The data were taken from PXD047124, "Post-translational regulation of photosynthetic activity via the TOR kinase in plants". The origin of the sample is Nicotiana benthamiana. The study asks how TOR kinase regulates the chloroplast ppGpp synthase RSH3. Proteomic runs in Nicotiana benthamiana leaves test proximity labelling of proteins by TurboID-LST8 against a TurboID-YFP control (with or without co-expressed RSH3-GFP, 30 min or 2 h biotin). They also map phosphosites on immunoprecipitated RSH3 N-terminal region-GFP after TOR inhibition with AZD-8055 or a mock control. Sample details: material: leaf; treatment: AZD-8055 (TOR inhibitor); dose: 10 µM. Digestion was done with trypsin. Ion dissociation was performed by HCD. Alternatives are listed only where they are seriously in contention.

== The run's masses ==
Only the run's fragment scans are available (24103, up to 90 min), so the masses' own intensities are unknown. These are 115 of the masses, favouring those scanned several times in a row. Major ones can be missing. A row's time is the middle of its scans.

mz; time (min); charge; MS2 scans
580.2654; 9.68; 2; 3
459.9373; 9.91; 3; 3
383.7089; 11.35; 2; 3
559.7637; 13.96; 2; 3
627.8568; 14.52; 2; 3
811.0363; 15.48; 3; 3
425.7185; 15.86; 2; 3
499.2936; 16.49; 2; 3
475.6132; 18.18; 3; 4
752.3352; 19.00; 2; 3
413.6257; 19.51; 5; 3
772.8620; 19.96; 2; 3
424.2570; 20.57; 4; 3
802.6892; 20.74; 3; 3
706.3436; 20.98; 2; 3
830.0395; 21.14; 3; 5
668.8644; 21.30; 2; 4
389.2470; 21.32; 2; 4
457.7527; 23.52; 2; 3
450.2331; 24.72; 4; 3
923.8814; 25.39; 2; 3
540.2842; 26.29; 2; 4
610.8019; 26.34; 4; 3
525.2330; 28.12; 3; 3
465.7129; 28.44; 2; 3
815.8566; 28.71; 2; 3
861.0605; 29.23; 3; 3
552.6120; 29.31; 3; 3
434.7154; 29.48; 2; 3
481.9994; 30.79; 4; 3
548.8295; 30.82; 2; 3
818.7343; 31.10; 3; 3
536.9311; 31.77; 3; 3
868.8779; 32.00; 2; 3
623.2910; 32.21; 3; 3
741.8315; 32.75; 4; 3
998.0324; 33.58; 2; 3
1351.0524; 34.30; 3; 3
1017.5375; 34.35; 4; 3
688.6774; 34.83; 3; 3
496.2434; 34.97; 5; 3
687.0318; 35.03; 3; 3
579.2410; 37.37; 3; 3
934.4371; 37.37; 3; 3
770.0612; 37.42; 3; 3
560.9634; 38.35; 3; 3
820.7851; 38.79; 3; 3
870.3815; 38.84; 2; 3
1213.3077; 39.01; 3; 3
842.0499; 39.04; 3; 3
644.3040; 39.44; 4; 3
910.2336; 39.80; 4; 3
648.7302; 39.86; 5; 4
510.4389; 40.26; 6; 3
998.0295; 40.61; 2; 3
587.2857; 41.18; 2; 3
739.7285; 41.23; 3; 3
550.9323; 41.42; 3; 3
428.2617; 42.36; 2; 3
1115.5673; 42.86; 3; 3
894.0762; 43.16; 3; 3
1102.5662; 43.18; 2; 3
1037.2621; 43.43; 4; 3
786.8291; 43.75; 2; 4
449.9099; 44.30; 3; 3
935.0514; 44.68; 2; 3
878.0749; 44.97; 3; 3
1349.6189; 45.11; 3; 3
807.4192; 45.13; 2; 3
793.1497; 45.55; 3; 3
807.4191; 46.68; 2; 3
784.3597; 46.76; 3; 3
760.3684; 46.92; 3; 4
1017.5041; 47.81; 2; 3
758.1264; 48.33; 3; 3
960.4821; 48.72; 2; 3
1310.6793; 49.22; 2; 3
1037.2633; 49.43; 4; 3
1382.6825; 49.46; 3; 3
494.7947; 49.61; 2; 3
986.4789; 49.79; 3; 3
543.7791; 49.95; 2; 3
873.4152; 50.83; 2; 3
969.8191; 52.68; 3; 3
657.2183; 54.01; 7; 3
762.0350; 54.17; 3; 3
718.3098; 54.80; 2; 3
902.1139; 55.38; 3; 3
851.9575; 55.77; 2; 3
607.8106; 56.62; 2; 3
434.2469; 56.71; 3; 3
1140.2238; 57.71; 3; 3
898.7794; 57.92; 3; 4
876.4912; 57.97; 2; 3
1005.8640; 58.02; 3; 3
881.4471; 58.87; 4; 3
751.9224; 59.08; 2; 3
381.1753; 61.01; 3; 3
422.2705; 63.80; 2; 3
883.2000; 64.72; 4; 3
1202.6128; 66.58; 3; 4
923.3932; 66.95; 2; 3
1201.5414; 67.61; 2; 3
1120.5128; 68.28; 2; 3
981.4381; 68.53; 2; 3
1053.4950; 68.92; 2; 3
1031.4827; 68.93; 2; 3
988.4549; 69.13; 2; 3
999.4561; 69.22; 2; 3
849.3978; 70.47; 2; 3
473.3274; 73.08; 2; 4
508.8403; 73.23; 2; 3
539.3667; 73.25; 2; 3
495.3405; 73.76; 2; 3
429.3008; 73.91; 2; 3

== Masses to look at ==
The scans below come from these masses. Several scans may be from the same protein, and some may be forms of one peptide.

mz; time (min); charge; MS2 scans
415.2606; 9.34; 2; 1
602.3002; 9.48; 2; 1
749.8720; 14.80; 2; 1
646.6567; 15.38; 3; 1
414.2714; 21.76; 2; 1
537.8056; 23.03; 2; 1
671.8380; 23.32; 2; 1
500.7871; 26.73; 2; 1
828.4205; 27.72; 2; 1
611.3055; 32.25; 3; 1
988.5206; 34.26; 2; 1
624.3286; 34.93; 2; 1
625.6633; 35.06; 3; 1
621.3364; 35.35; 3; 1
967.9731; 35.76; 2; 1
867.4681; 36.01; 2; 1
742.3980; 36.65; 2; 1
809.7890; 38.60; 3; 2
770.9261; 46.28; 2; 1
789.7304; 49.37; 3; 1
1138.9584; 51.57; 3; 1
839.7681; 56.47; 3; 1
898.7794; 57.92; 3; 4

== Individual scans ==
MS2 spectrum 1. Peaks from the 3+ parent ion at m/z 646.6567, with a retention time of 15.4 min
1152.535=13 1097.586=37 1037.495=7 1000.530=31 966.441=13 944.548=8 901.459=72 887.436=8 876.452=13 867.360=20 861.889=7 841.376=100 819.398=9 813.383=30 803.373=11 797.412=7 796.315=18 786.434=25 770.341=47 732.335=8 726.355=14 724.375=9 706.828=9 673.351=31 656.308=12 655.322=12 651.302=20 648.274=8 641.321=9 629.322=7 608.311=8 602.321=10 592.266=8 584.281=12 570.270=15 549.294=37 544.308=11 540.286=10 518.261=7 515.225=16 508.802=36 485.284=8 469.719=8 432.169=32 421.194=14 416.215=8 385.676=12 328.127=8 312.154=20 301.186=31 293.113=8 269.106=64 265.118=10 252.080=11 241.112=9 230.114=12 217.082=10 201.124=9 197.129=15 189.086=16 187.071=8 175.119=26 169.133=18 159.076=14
Best match: DAPRTDNAPVDLEKDGPK (99%)
What each peak is: y_3 = 301.19, y_4 = 416.22, y_5 = 544.31, y_6 = 673.35, y_7 = 786.43, y_8 = 901.46, y_9 = 1000.53, y_10 = 1097.59, y_10++ = 549.29, y_16++ = 876.45, y_17+++ = 608.31, b_2 = 187.07, b_6 = 656.31, b_7 = 770.34, b_7++ = 385.68, b_8 = 841.38, b_8++ = 421.19, b_9++ = 469.72, b_10 = 1037.50, b_11 = 1152.54, b_15++ = 819.40, y_10-H2O++ = 540.29, b_17-H2O++ = 887.44, a_2 = 159.08, a_8 = 813.38, internal PV-CO = 169.13, internal TD-CO = 189.09, internal PV = 197.13, internal TD = 217.08, internal PVD = 312.15, internal PRTDN = 584.28

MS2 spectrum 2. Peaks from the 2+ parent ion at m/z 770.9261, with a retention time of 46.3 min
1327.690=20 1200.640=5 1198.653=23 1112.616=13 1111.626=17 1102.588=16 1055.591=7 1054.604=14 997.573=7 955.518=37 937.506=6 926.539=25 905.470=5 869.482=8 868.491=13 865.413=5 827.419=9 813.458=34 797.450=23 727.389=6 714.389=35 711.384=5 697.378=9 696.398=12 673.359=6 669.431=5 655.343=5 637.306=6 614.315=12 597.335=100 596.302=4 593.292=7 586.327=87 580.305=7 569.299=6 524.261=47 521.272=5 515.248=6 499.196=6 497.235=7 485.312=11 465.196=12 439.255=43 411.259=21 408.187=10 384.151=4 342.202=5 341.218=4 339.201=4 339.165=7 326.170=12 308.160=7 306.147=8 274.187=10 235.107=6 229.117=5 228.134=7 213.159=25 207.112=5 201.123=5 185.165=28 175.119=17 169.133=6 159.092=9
Best match: [Gln->pyro-Glu]-QTLLFSATVPPEVR (99%)
What each peak is: y_1 = 175.12, y_2 = 274.19, y_5 = 597.34, y_6 = 696.40, y_7 = 797.45, y_8 = 868.49, y_9 = 955.52, y_10 = 1102.59, b_3 = 326.17, b_4 = 439.26, b_5 = 586.33, b_6 = 673.36, y_5-NH3 = 580.31, y_9-H2O = 937.51, y_11-NH3 = 1198.65, b_3-H2O = 308.16, b_5-NH3 = 569.30, b_6-H2O = 655.34, a_4 = 411.26, internal TV = 201.12, internal FS-CO = 207.11, internal EV = 229.12, internal FS = 235.11, internal FSA = 306.15

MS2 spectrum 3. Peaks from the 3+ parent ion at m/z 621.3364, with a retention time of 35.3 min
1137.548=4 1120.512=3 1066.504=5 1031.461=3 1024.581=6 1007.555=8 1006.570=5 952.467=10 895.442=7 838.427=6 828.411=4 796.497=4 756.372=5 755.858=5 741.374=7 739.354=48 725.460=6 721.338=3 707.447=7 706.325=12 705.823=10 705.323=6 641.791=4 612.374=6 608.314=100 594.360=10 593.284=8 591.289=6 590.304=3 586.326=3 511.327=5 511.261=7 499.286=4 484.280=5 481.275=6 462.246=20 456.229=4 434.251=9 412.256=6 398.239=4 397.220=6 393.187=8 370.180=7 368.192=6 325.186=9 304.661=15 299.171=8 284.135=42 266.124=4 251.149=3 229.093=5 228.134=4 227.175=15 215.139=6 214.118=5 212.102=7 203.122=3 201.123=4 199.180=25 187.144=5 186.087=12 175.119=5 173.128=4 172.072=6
Best match: LLGQVTIANGGVMPNIHQ (50%) or ILGQVTIANGGVMPNIHQ (50%)
These differ only by I and L, which have the same mass.
What each peak is for the first candidate: y_2 = 284.14, y_3 = 397.22, y_4 = 511.26, y_5 = 608.31, y_5++ = 304.66, y_6 = 739.35, y_6++ = 370.18, y_7 = 838.43, y_8 = 895.44, y_9 = 952.47, y_10 = 1066.50, y_11 = 1137.55, b_2 = 227.18, b_4 = 412.26, b_5 = 511.33, b_6 = 612.37, b_7 = 725.46, b_8 = 796.50, b_11 = 1024.58, y_2-H2O = 266.12, y_5-NH3 = 591.29, y_11-NH3 = 1120.51, b_6-H2O = 594.36, b_7-H2O = 707.45, b_11-H2O = 1006.57, b_11-NH3 = 1007.56, a_2 = 199.18, internal NG = 172.07, internal VT-CO = 173.13, internal GQ = 186.09, internal TI-CO = 187.14, internal VT = 201.12, internal PN = 212.10, internal GGV = 214.12, internal TI = 215.14, internal QV = 228.13, internal NGG = 229.09, internal IH = 251.15, internal LGQ = 299.17, internal PNI = 325.19, internal LGQV = 398.24, internal MPNI = 456.23, internal PNIH = 462.25

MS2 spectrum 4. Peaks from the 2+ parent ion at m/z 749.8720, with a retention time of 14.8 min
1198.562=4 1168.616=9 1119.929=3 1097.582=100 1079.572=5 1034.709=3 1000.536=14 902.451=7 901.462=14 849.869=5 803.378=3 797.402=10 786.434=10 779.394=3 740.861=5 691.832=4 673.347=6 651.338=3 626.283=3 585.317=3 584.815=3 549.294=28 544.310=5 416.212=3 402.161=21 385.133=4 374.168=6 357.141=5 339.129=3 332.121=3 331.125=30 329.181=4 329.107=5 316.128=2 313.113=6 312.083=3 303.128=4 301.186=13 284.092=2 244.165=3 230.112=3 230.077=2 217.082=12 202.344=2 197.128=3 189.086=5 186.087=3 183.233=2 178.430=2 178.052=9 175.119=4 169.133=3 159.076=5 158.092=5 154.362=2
Compared with scan 1, the neutral mass is about 439.22 Da lighter. Shared peaks include scan 1's y_4, y_5, y_6, y_7, y_8, y_9, y_10 and y_10++. Moved by the same mass: that scan's b_7 to 331.13 (b_3 here), b_8 to 402.16 (b_4 here).
Best match: TDNAPVDLEKDGPK (99%)
What each peak is: y_2 = 244.17, y_3 = 301.19, y_4 = 416.21, y_5 = 544.31, y_6 = 673.35, y_7 = 786.43, y_8 = 901.46, y_9 = 1000.54, y_10 = 1097.58, y_10++ = 549.29, y_11 = 1168.62, y_11++ = 584.82, b_2 = 217.08, b_3 = 331.13, b_4 = 402.16, b_11 = 1198.56, y_10-H2O = 1079.57, b_3-H2O = 313.11, b_4-NH3 = 385.13, a_2 = 189.09, a_3 = 303.13, a_4 = 374.17, precursor-H2O++ = 740.86, internal NA-CO = 158.09, internal PV-CO = 169.13, internal NA = 186.09, internal PV = 197.13, internal DN = 230.08, y_11++ isotope = 585.32

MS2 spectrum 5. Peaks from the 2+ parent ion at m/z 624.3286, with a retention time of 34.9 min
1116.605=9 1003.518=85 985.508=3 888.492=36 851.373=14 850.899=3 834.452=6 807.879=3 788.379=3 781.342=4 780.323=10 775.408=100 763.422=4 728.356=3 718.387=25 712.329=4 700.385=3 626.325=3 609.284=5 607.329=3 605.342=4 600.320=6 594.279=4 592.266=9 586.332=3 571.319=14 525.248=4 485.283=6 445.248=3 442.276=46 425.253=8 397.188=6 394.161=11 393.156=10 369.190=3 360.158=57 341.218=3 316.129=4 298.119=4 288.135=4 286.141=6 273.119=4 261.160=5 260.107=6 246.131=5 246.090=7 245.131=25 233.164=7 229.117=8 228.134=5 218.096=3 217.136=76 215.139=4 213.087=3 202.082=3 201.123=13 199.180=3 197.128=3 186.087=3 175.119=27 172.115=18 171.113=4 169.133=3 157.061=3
Best match: MLDLGFEPAVR (99%)
What each peak is: y_1 = 175.12, y_4 = 442.28, y_5 = 571.32, y_6 = 718.39, y_7 = 775.41, y_8 = 888.49, y_9 = 1003.52, y_10 = 1116.61, b_2 = 245.13, b_3 = 360.16, y_4-NH3 = 425.25, y_9-H2O = 985.51, a_2 = 217.14, internal LG = 171.11, internal LD-CO = 201.12, internal LD = 229.12, internal DLG = 286.14

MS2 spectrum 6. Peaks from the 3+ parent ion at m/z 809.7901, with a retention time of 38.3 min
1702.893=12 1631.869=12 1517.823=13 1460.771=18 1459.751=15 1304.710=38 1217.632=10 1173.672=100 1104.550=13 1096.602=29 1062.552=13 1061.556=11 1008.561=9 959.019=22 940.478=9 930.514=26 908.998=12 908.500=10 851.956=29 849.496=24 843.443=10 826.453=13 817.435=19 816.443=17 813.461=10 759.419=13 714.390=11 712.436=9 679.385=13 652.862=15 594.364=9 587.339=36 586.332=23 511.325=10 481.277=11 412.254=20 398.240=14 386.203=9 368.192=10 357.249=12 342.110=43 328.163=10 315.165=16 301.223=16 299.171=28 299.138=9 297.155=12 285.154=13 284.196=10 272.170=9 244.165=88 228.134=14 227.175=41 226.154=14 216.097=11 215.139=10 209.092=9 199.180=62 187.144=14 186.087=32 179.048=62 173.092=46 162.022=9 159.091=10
Best match: LLGQVTIANGGVMPNIHQNLLPK (50%) or ILGQVTIANGGVMPNIHQNLLPK (50%)
These differ only by I and L, which have the same mass.
What each peak is for the first candidate: y_2 = 244.17, y_3 = 357.25, y_6 = 712.44, y_7 = 849.50, y_10 = 1173.67, y_10++ = 587.34, y_11 = 1304.71, y_11++ = 652.86, y_14 = 1517.82, y_14++ = 759.42, y_15 = 1631.87, y_15++ = 816.44, y_16 = 1702.89, y_16++ = 851.96, y_17++ = 908.50, y_18++ = 959.02, y_19++ = 1008.56, b_2 = 227.18, b_3 = 284.20, b_4 = 412.25, b_5 = 511.33, y_2-H2O = 226.15, y_16-NH3++ = 843.44, b_6-H2O = 594.36, a_2 = 199.18, internal GQ = 186.09, internal TI-CO = 187.14, internal TI = 215.14, internal QV = 228.13, internal GQV = 285.15, internal LGQ = 299.17, internal NGGV = 328.16, internal GQVT = 386.20, internal LGQV = 398.24, y_17++ isotope = 909.00

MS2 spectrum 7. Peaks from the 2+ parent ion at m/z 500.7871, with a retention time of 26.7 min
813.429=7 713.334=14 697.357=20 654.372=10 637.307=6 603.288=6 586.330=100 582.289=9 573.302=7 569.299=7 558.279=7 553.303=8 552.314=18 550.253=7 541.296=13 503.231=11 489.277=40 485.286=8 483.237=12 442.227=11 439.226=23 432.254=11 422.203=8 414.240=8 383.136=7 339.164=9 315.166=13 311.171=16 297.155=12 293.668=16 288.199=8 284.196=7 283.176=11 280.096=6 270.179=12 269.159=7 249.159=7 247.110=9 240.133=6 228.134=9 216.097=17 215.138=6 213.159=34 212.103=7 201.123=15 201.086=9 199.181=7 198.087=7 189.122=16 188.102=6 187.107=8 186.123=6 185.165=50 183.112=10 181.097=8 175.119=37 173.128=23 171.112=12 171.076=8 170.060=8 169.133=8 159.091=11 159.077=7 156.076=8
Best match: LVAEAGIGTVA (75%)
What each peak is: y_2 = 189.12, b_2 = 213.16, b_3 = 284.20, b_6 = 541.30, y_2-H2O = 171.11, a_2 = 185.17

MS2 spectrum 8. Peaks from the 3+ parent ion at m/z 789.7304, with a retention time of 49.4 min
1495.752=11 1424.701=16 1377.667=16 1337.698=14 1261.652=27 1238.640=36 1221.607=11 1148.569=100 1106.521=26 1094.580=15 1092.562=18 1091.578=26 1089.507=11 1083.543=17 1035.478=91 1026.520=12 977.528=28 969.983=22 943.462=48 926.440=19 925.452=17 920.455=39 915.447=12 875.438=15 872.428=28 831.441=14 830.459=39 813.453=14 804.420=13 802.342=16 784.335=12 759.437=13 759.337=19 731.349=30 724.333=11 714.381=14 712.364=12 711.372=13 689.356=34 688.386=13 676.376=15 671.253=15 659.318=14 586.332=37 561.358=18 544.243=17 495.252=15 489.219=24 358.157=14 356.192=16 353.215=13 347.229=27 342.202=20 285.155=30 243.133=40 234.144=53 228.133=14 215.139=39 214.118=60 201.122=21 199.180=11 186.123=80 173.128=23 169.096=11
Best match: NVAAGMTGGLAYILDEDDTLISK (99%)
What each peak is: y_2 = 234.14, y_3 = 347.23, y_5 = 561.36, y_6 = 676.38, y_8 = 920.46, y_9 = 1035.48, y_10 = 1148.57, y_11 = 1261.65, y_12 = 1424.70, y_13 = 1495.75, b_2 = 214.12, b_3 = 285.16, b_4 = 356.19, b_9 = 759.34, b_10 = 872.43, b_11 = 943.46, b_12 = 1106.52, b_11-H2O = 925.45, b_11-NH3 = 926.44, b_12-NH3 = 1089.51, a_2 = 186.12, a_9 = 731.35, internal IS-CO = 173.13, internal IS = 201.12, internal TL = 215.14, internal GGL = 228.13, internal ILD = 342.20, internal LDE = 358.16

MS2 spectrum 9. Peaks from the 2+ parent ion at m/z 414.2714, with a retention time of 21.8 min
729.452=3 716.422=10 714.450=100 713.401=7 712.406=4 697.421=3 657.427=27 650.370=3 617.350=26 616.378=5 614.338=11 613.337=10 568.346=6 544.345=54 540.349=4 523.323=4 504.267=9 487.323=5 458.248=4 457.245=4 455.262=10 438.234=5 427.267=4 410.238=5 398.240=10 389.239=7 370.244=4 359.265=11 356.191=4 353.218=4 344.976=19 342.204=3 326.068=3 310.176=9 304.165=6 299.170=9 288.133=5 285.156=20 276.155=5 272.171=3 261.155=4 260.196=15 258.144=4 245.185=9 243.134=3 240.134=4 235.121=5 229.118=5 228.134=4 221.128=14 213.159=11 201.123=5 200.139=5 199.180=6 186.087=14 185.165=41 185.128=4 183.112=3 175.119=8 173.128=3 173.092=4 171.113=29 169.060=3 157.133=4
Best match: LGIGQVIK (95%)
What each peak is: y_2 = 260.20, y_3 = 359.27, y_4 = 487.32, y_5 = 544.35, y_6 = 657.43, y_7 = 714.45, b_2 = 171.11, b_6 = 568.35, y_7-NH3 = 697.42, a_6 = 540.35, internal GIG = 228.13, internal GQV = 285.16, internal IGQ = 299.17, internal GIGQ = 356.19, internal IGQV = 398.24

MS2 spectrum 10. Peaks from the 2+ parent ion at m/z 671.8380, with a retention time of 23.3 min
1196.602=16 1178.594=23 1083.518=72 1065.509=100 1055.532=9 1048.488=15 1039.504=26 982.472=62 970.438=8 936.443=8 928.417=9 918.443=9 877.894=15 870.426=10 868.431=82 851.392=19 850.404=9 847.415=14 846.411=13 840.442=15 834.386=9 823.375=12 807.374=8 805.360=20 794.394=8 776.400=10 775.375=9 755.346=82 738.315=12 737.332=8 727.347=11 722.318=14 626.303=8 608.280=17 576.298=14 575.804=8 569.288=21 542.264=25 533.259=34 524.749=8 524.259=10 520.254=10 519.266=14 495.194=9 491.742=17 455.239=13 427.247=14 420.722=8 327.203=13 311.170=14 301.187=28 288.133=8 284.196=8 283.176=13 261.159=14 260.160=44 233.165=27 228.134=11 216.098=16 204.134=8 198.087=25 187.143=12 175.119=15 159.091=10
Best match: FLGHNGEINTIQ (99%)
What each peak is: y_2 = 260.16, b_2 = 261.16, b_4 = 455.24, b_6 = 626.30, b_7 = 755.35, b_8 = 868.43, b_9 = 982.47, b_9++ = 491.74, b_10 = 1083.52, b_10++ = 542.26, b_11 = 1196.60, y_8-H2O = 870.43, b_7-H2O = 737.33, b_7-NH3 = 738.32, b_10-H2O = 1065.51, b_10-H2O++ = 533.26, b_11-H2O = 1178.59, a_2 = 233.17, a_4 = 427.25, a_7 = 727.35, a_10 = 1055.53, internal NT-H2O = 198.09, internal NT = 216.10, internal IN = 228.13

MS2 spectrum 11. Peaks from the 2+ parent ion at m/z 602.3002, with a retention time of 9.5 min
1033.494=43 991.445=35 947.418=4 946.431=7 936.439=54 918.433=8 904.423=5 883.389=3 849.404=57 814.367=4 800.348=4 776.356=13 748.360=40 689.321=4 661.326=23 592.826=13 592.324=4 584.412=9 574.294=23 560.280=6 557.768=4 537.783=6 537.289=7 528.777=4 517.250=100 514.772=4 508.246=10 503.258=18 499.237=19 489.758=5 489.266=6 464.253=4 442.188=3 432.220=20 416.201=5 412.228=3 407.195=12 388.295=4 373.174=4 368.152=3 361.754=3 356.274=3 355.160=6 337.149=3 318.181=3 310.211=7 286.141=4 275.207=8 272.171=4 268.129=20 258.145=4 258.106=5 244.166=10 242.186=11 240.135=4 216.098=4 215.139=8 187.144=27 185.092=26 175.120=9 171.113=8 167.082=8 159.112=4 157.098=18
Best match: AVPSTSASAGGGGGK (98%)
What each peak is: y_4 = 318.18, y_6 = 432.22, y_7 = 503.26, y_9 = 661.33, y_10 = 748.36, y_11 = 849.40, y_12 = 936.44, y_13 = 1033.49, y_13++ = 517.25, b_2 = 171.11, y_11-H2O++ = 416.20, y_12-H2O = 918.43, y_13-H2O++ = 508.25, internal PS-CO = 157.10, internal PS-H2O = 167.08, internal PS = 185.09, internal SAG = 216.10, internal PST-H2O = 268.13, internal PST = 286.14, internal PSTS = 373.17

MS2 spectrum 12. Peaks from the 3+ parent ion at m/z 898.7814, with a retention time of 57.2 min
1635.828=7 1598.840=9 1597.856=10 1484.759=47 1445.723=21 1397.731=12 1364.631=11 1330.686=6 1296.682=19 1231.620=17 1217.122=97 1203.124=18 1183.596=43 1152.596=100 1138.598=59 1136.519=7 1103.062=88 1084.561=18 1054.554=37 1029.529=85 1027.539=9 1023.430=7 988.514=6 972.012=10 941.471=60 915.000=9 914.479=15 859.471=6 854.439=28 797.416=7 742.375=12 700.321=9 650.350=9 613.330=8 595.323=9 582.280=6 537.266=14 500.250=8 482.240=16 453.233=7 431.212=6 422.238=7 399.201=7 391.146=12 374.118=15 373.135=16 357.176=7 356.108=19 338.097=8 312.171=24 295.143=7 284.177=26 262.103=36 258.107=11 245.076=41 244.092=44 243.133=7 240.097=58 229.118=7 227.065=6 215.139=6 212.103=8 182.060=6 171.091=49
Best match: [Carbamidomethyl]-VVVGSEDLAANHDVMQIVEVLEDR (30%) or MASGIDISAVEAGIELEKDVEMGTTK (15%)
The evidence is split between these peptides.
What each peak is for the first candidate: y_10 = 1231.62, y_11 = 1330.69, y_12 = 1445.72, b_13 = 1364.63, b_21++ = 1138.60, b_22++ = 1203.12, y_5-H2O = 613.33, y_6-H2O = 742.38

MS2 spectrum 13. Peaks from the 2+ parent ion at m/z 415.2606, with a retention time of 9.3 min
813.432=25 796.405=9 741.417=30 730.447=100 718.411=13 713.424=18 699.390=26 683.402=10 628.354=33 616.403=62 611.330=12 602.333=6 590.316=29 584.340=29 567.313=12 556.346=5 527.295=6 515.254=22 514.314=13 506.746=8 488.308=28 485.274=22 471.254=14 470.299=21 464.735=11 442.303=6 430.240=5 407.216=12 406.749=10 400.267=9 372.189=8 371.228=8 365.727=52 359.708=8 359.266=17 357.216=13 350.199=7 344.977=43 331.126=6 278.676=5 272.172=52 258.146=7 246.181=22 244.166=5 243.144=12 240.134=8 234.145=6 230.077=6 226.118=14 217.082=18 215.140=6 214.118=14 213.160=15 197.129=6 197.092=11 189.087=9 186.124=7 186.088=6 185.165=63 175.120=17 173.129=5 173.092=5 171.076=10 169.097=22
Best match: VNKEIVK (99%)
What each peak is: y_2 = 246.18, y_3 = 359.27, y_4 = 488.31, y_5 = 616.40, y_6 = 730.45, y_6++ = 365.73, b_2 = 214.12, b_4 = 471.25, b_5 = 584.34, b_6 = 683.40, y_4-H2O = 470.30, y_6-NH3 = 713.42, y_6-NH3++ = 357.22, b_2-NH3 = 197.09, b_5-NH3 = 567.31, a_2 = 186.12, a_5 = 556.35, precursor-NH3++ = 406.75, internal KEI = 371.23, internal NKE = 372.19, internal NKEI = 485.27

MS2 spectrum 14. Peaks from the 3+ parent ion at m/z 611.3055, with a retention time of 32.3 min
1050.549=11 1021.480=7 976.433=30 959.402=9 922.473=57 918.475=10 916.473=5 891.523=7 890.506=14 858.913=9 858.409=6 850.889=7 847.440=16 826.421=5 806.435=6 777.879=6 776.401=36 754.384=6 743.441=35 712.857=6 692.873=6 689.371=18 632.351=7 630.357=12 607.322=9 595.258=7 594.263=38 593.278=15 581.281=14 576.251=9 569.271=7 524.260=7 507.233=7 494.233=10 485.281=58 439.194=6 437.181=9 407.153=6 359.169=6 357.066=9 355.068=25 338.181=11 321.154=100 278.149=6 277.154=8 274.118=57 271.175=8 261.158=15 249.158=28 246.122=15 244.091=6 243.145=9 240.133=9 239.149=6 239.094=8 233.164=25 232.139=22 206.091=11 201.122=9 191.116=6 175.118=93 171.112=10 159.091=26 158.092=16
Best match: IYEN[Deamidated]MQKPAFIFDGR as its M+2 isotope (55%) or IYENMQ[Deamidated]KPAFIFDGR as its M+2 isotope (15%) or IYENMQKPAFIFDGR as its M+3 isotope (10%)
Either deamidation, or the instrument picked a heavier isotope.
What each peak is for the first candidate: y_1 = 175.12, y_2 = 232.14, y_4 = 494.23, y_5 = 607.32, y_6 = 754.38, y_8 = 922.47, y_12++ = 712.86, b_2 = 277.15, y_1-NH3 = 158.09, a_2 = 249.16

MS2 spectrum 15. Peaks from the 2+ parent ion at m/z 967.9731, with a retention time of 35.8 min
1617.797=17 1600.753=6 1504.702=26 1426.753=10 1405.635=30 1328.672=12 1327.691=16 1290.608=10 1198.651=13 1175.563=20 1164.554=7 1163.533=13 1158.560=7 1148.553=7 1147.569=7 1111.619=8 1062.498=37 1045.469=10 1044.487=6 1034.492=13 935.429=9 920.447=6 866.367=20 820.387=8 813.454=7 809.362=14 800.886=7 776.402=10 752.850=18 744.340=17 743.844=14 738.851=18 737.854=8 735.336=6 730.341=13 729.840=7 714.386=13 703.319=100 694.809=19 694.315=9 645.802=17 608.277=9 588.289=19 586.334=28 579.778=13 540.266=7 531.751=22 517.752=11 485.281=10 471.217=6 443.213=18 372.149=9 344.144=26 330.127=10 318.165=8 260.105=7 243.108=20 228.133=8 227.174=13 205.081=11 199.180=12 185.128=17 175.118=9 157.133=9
Best match: NQEVHSNGPVLDDVLLAD (99%)
What each peak is: y_2 = 205.08, y_3 = 318.17, y_13 = 1327.69, b_2 = 243.11, b_3 = 372.15, b_4 = 471.22, b_5 = 608.28, b_7 = 809.36, b_8 = 866.37, b_10 = 1062.50, b_10++ = 531.75, b_11 = 1175.56, b_11++ = 588.29, b_12 = 1290.61, b_12++ = 645.80, b_13 = 1405.64, b_13++ = 703.32, b_14 = 1504.70, b_14++ = 752.85, b_15 = 1617.80, b_10-H2O = 1044.49, b_10-NH3 = 1045.47, b_11-NH3 = 1158.56, b_11-NH3++ = 579.78, b_13-H2O++ = 694.32, b_13-NH3++ = 694.81, b_14-H2O++ = 743.84, b_14-NH3++ = 744.34, b_15-NH3 = 1600.75, b_15-NH3++ = 800.89, a_10 = 1034.49, internal LA-CO = 157.13, internal LA = 185.13, internal LL-CO = 199.18, internal LL = 227.17, internal DDV = 330.13, internal LDD = 344.14, internal VLDD = 443.21, internal PVLDD = 540.27

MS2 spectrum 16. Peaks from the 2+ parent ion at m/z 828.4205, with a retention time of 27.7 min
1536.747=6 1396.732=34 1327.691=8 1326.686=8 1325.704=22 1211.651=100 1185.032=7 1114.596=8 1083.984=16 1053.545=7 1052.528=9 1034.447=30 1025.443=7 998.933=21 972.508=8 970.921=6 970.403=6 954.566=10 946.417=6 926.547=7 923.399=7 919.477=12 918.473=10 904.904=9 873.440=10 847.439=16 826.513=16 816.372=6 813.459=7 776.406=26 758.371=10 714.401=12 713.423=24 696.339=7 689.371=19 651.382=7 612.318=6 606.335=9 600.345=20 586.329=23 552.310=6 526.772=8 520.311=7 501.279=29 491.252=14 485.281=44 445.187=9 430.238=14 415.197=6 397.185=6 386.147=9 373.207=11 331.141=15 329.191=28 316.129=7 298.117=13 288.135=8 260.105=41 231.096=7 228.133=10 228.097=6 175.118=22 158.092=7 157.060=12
Best match: MQANPC[Carbamidomethyl]QILVATPGR (99%)
What each peak is: y_1 = 175.12, y_3 = 329.19, y_4 = 430.24, y_5 = 501.28, y_6 = 600.35, y_7 = 713.42, y_8 = 826.51, y_9 = 954.57, y_10 = 1114.60, y_11 = 1211.65, y_11++ = 606.34, y_12 = 1325.70, y_13 = 1396.73, b_2 = 260.11, b_3 = 331.14, b_4 = 445.19, y_1-NH3 = 158.09, internal PC[Carbamidomethyl]Q = 386.15, internal PC[Carbamidomethyl]QIL = 612.32

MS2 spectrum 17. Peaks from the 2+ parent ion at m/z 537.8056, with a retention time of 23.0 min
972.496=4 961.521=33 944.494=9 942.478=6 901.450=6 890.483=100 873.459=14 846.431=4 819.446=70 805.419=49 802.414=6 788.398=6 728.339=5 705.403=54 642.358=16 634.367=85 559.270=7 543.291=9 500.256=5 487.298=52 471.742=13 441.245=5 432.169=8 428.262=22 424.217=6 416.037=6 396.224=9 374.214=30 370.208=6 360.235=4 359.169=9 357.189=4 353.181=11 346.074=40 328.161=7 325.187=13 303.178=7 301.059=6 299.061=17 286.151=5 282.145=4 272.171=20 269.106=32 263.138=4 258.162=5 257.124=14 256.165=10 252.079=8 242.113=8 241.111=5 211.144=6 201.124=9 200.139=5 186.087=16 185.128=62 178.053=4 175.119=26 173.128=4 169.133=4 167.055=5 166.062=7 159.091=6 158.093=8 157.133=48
Best match: LAANAFLAQR (99%)
What each peak is: y_1 = 175.12, y_2 = 303.18, y_3 = 374.21, y_4 = 487.30, y_5 = 634.37, y_6 = 705.40, y_7 = 819.45, y_8 = 890.48, y_9 = 961.52, b_2 = 185.13, b_3 = 256.17, b_4 = 370.21, b_5 = 441.25, y_1-NH3 = 158.09, y_2-NH3 = 286.15, y_3-NH3 = 357.19, y_7-NH3 = 802.41, y_8-NH3 = 873.46, y_9-NH3 = 944.49, b_4-NH3 = 353.18, b_5-NH3 = 424.22, a_2 = 157.13, internal AN = 186.09, internal AAN = 257.12, internal AANA = 328.16

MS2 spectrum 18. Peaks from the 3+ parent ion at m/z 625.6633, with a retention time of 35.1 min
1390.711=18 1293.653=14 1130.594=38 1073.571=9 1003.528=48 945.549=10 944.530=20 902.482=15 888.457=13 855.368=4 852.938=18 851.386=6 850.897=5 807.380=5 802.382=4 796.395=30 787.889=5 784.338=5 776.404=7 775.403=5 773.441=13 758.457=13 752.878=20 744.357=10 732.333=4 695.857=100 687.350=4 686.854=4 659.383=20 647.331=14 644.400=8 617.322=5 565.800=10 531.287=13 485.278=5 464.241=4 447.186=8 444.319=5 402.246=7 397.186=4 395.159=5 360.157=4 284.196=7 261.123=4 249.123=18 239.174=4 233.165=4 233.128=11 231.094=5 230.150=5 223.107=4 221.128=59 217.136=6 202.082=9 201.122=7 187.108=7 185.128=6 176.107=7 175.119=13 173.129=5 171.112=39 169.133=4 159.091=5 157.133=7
Best match: VALSNPYGEWVKENLR (99%)
What each peak is: y_1 = 175.12, y_3 = 402.25, y_4 = 531.29, y_5 = 659.38, y_6 = 758.46, y_7 = 944.53, y_8 = 1073.57, y_9 = 1130.59, y_9++ = 565.80, y_10 = 1293.65, y_10++ = 647.33, y_11 = 1390.71, y_11++ = 695.86, y_12++ = 752.88, y_13++ = 796.40, y_14++ = 852.94, y_15++ = 888.46, b_2 = 171.11, b_3 = 284.20, y_11-H2O++ = 686.85, y_11-NH3++ = 687.35, y_13-NH3++ = 787.89, internal AL-CO = 157.13, internal LS-CO = 173.13, internal AL = 185.13, internal LS = 201.12, internal SN = 202.08, internal PY-CO = 233.13, internal PY = 261.12, internal PYGE = 447.19, internal PYGEWV = 732.33, Imm-W = 159.09

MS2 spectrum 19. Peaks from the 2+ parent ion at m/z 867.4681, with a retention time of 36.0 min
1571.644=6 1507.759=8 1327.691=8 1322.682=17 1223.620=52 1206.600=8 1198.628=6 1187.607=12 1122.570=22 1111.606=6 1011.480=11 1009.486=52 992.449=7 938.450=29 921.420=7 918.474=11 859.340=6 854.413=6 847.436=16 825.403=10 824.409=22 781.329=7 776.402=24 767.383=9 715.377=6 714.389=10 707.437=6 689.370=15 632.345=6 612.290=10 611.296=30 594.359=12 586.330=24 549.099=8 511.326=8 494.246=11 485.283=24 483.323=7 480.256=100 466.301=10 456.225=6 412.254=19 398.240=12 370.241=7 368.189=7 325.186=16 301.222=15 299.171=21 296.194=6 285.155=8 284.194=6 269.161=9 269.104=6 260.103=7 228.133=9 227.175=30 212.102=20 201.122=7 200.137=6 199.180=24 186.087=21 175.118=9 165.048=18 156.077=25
Best match: LLGQVTIANGGVMPNIH (50%) or ILGQVTIANGGVMPNIH (50%)
These differ only by I and L, which have the same mass.
What each peak is for the first candidate: y_1 = 156.08, y_2 = 269.16, y_4 = 480.26, y_5 = 611.30, y_7 = 767.38, y_8 = 824.41, y_9 = 938.45, y_10 = 1009.49, y_11 = 1122.57, y_12 = 1223.62, y_13 = 1322.68, y_15 = 1507.76, b_2 = 227.18, b_3 = 284.19, b_4 = 412.25, b_5 = 511.33, y_9-NH3 = 921.42, y_12-NH3 = 1206.60, b_6-H2O = 594.36, b_7-H2O = 707.44, a_2 = 199.18, internal GQ = 186.09, internal QV-CO = 200.14, internal VT = 201.12, internal PN = 212.10, internal QV = 228.13, internal GQV = 285.16, internal LGQ = 299.17, internal PNI = 325.19, internal LGQV = 398.24, internal MPNI = 456.23

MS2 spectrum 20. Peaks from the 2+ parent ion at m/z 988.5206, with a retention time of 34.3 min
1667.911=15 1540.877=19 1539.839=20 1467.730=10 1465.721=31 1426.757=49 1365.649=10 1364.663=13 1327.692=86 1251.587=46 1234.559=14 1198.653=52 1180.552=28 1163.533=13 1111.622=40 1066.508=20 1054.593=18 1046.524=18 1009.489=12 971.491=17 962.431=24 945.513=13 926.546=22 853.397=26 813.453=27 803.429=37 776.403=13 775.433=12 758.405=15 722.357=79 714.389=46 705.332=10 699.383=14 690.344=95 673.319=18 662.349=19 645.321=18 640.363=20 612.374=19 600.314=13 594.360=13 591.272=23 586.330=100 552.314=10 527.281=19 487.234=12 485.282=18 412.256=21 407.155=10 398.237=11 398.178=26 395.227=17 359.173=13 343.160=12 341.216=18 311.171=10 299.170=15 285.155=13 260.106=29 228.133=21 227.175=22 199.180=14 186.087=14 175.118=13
Best match: LLGQVTIANGGVMPNIHQN (50%) or ILGQVTIANGGVMPNIHQN (50%)
These differ only by I and L, which have the same mass.
What each peak is for the first candidate: y_3 = 398.18, y_6 = 722.36, y_7 = 853.40, y_9 = 1009.49, y_10 = 1066.51, y_11 = 1180.55, y_12 = 1251.59, y_13 = 1364.66, y_14 = 1465.72, b_2 = 227.18, b_4 = 412.26, b_6 = 612.37, y_6-NH3 = 705.33, y_11-NH3 = 1163.53, y_12-NH3 = 1234.56, b_4-NH3 = 395.23, b_6-H2O = 594.36, a_2 = 199.18, internal GQV = 285.16, internal LGQ = 299.17, internal LGQV = 398.24

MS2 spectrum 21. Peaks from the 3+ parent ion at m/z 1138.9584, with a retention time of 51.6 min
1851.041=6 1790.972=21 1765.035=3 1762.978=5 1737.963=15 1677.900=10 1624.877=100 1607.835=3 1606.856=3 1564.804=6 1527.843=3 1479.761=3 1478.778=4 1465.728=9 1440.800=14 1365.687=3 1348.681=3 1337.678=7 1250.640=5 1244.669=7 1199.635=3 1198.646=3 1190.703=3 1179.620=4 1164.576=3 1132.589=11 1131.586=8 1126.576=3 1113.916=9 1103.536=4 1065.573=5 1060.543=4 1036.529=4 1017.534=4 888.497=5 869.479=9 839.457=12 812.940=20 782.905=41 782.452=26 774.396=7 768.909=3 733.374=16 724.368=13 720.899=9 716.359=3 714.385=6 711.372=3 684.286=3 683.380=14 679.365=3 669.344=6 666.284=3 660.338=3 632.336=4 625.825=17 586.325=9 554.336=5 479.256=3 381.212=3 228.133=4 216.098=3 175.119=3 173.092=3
Best match: RGNILEVGPENASQVILPSPVLNEGELESLLK (99%)
What each peak is: y_8 = 888.50, y_9 = 1017.53, y_10 = 1131.59, y_11 = 1244.67, y_13 = 1440.80, y_13++ = 720.90, y_14 = 1527.84, y_15 = 1624.88, y_15++ = 812.94, y_16 = 1737.96, y_16++ = 869.48, y_17 = 1851.04, b_5 = 554.34, b_6 = 683.38, b_7 = 782.45, b_8 = 839.46, b_10 = 1065.57, b_11 = 1179.62, b_12 = 1250.64, b_12++ = 625.83, b_13 = 1337.68, b_13++ = 669.34, b_14 = 1465.73, b_14++ = 733.37, b_15 = 1564.80, b_15++ = 782.91, b_16 = 1677.90, b_17 = 1790.97, b_23++ = 1199.64, y_15-H2O = 1606.86, y_15-NH3 = 1607.84, y_28-H2O++ = 1478.78, b_13-H2O++ = 660.34, b_14-H2O++ = 724.37, b_15-NH3++ = 774.40, b_26-NH3++ = 1348.68, a_17 = 1762.98, internal SQ = 216.10, internal NI = 228.13, internal PSPV = 381.21, y_10 isotope = 1132.59

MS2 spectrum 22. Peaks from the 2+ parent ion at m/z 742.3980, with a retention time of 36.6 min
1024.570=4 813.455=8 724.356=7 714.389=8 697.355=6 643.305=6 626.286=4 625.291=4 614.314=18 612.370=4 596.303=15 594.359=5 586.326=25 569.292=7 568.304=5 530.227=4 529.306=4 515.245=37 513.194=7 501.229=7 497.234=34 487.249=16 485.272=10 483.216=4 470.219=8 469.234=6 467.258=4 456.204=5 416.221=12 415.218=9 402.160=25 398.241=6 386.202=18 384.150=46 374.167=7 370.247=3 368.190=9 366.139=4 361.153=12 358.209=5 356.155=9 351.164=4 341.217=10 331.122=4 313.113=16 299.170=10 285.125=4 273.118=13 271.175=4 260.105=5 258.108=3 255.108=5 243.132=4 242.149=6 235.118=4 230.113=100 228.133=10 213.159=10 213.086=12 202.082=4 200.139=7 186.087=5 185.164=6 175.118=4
Best match: LLGQVTIANGGVMPN (25%) or ILGQVTIANGGVMPN (25%)
These differ only by I and L, which have the same mass.
What each peak is for the first candidate: y_2 = 230.11, y_3 = 361.15, b_6 = 612.37, b_11 = 1024.57, y_2-NH3 = 213.09, b_6-H2O = 594.36

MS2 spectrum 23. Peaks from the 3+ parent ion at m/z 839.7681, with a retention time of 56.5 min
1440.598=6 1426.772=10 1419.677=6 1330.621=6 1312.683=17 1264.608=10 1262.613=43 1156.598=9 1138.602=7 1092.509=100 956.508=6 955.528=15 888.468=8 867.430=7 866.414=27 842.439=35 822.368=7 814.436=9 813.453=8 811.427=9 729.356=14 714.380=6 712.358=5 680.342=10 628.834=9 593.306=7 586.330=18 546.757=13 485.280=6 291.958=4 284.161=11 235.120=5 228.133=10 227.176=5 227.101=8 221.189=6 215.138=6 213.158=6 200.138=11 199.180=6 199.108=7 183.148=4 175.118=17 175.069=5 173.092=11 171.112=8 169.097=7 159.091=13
Best match: HLDLSYILSNVGLPEWSSSMIR (50%) or HLDLSYLLSNVGLPEWSSSMIR (50%)
These differ only by I and L, which have the same mass.
What each peak is for the first candidate: y_1 = 175.12, y_5 = 593.31, y_6 = 680.34, y_7 = 866.41, y_9 = 1092.51, y_9++ = 546.76, y_11 = 1262.61, b_6 = 729.36, b_7 = 842.44, b_8 = 955.53, b_10 = 1156.60, b_12 = 1312.68, internal GL = 171.11, internal PE-CO = 199.11, internal IL-CO = 199.18, internal PE = 227.10, internal IL = 227.18, Imm-W = 159.09

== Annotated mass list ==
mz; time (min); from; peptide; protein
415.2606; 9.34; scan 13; VNKEIVK; Ferredoxin-dependent glutamate synthase, chloroplastic (A0AC58SPQ6)
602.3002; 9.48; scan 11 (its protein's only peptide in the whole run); AVPSTSASAGGGGGK; Casein kinase II subunit beta (A0A1U7YFU8) (rests on one peptide)
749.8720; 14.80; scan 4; TDNAPVDLEKDGPK; Serine/arginine-rich splicing factor SR45 (A0A1U7Z0U7)
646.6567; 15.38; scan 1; DAPRTDNAPVDLEKDGPK; Serine/arginine-rich splicing factor SR45 (A0A1U7Z0U7)
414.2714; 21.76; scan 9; LGIGQVIK; peptidylprolyl isomerase (A0A1U7YQ65)
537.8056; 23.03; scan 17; LAANAFLAQR; UDP-glucose 6-dehydrogenase (A0A1U7V771)
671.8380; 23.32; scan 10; FLGHNGEINTIQ; Ferredoxin-dependent glutamate synthase, chloroplastic (A0AC58SPQ6)
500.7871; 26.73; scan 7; LVAEAGIGTVA (uncertain); Ferredoxin-dependent glutamate synthase, chloroplastic (A0AC58SPQ6), if the peptide is right
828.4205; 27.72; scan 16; MQANPC[Carbamidomethyl]QILVATPGR; ATP-dependent RNA helicase (A0A1U7V4C9)
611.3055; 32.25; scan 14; IYEN[Deamidated]MQKPAFIFDGR as its M+2 isotope (uncertain); UDP-glucose 6-dehydrogenase (A0A1U7V771)
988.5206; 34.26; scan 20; LLGQVTIANGGVMPNIHQN (I or L uncertain); Histone H2A (A0A1U7WUM8)
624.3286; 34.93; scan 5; MLDLGFEPAVR; RNA helicase (A0A1U7VT55)
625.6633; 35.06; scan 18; VALSNPYGEWVKENLR; Ferredoxin-dependent glutamate synthase, chloroplastic (A0AC58SPQ6)
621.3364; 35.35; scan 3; LLGQVTIANGGVMPNIHQ (I or L uncertain); Histone H2A (A0A1U7WUM8)
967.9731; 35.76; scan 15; NQEVHSNGPVLDDVLLAD; Ferredoxin-dependent glutamate synthase, chloroplastic (A0AC58SPQ6)
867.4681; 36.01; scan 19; LLGQVTIANGGVMPNIH (I or L uncertain); Histone H2A (A0A1U7WUM8)
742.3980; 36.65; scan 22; LLGQVTIANGGVMPN (only a guess); Histone H2A (A0A1U7WUM8), if the peptide is right
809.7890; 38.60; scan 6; LLGQVTIANGGVMPNIHQNLLPK (I or L uncertain); Histone H2A (A0A1U7WUM8)
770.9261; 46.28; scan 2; [Gln->pyro-Glu]-QTLLFSATVPPEVR; ATP-dependent RNA helicase (A0A1U7V4C9)
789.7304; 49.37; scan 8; NVAAGMTGGLAYILDEDDTLISK; a variant or close relative of Ferredoxin-dependent glutamate synthase, chloroplastic (A0AC58SPQ6)
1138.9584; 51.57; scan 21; RGNILEVGPENASQVILPSPVLNEGELESLLK; Ferredoxin-dependent glutamate synthase, chloroplastic (A0AC58SPQ6)
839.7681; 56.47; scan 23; HLDLSYILSNVGLPEWSSSMIR (I or L uncertain); Ferredoxin-dependent glutamate synthase, chloroplastic (A0AC58SPQ6)
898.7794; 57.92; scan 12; [Carbamidomethyl]-VVVGSEDLAANHDVMQIVEVLEDR (only a guess); RNA helicase (A0A1U7VT55), if the peptide is right

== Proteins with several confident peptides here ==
- Scans 1 and 4: 2 peptides of Serine/arginine-rich splicing factor SR45 (LOC104249751, A0A1U7Z0U7, Nicotiana sylvestris). These scans cover residues 200-217 of its 415 residues.
- Scans 2 and 16: 2 peptides of ATP-dependent RNA helicase (LOC104209998, A0A1U7V4C9, Nicotiana sylvestris). These scans cover residues 529-543 and 593-606 of its 873 residues.
- Scans 3, 6, 19 and 20: 4 peptides of Histone H2A (LOC104227783, A0A1U7WUM8, Nicotiana sylvestris). These scans cover residues 106-128 of its 144 residues. Scan 22 may belong here too.
- Scans 8, 10, 13, 15, 18, 21 and 23: 7 peptides of Ferredoxin-dependent glutamate synthase, chloroplastic (LOC107781744, A0AC58SPQ6, Nicotiana tabacum) or of its close relatives. Scan 7 may belong here too.
- Scans 14 and 17: 2 peptides of UDP-glucose 6-dehydrogenase (LOC104210395, A0A1U7V771, Nicotiana sylvestris). These scans cover residues 217-226 and 433-447 of its 480 residues.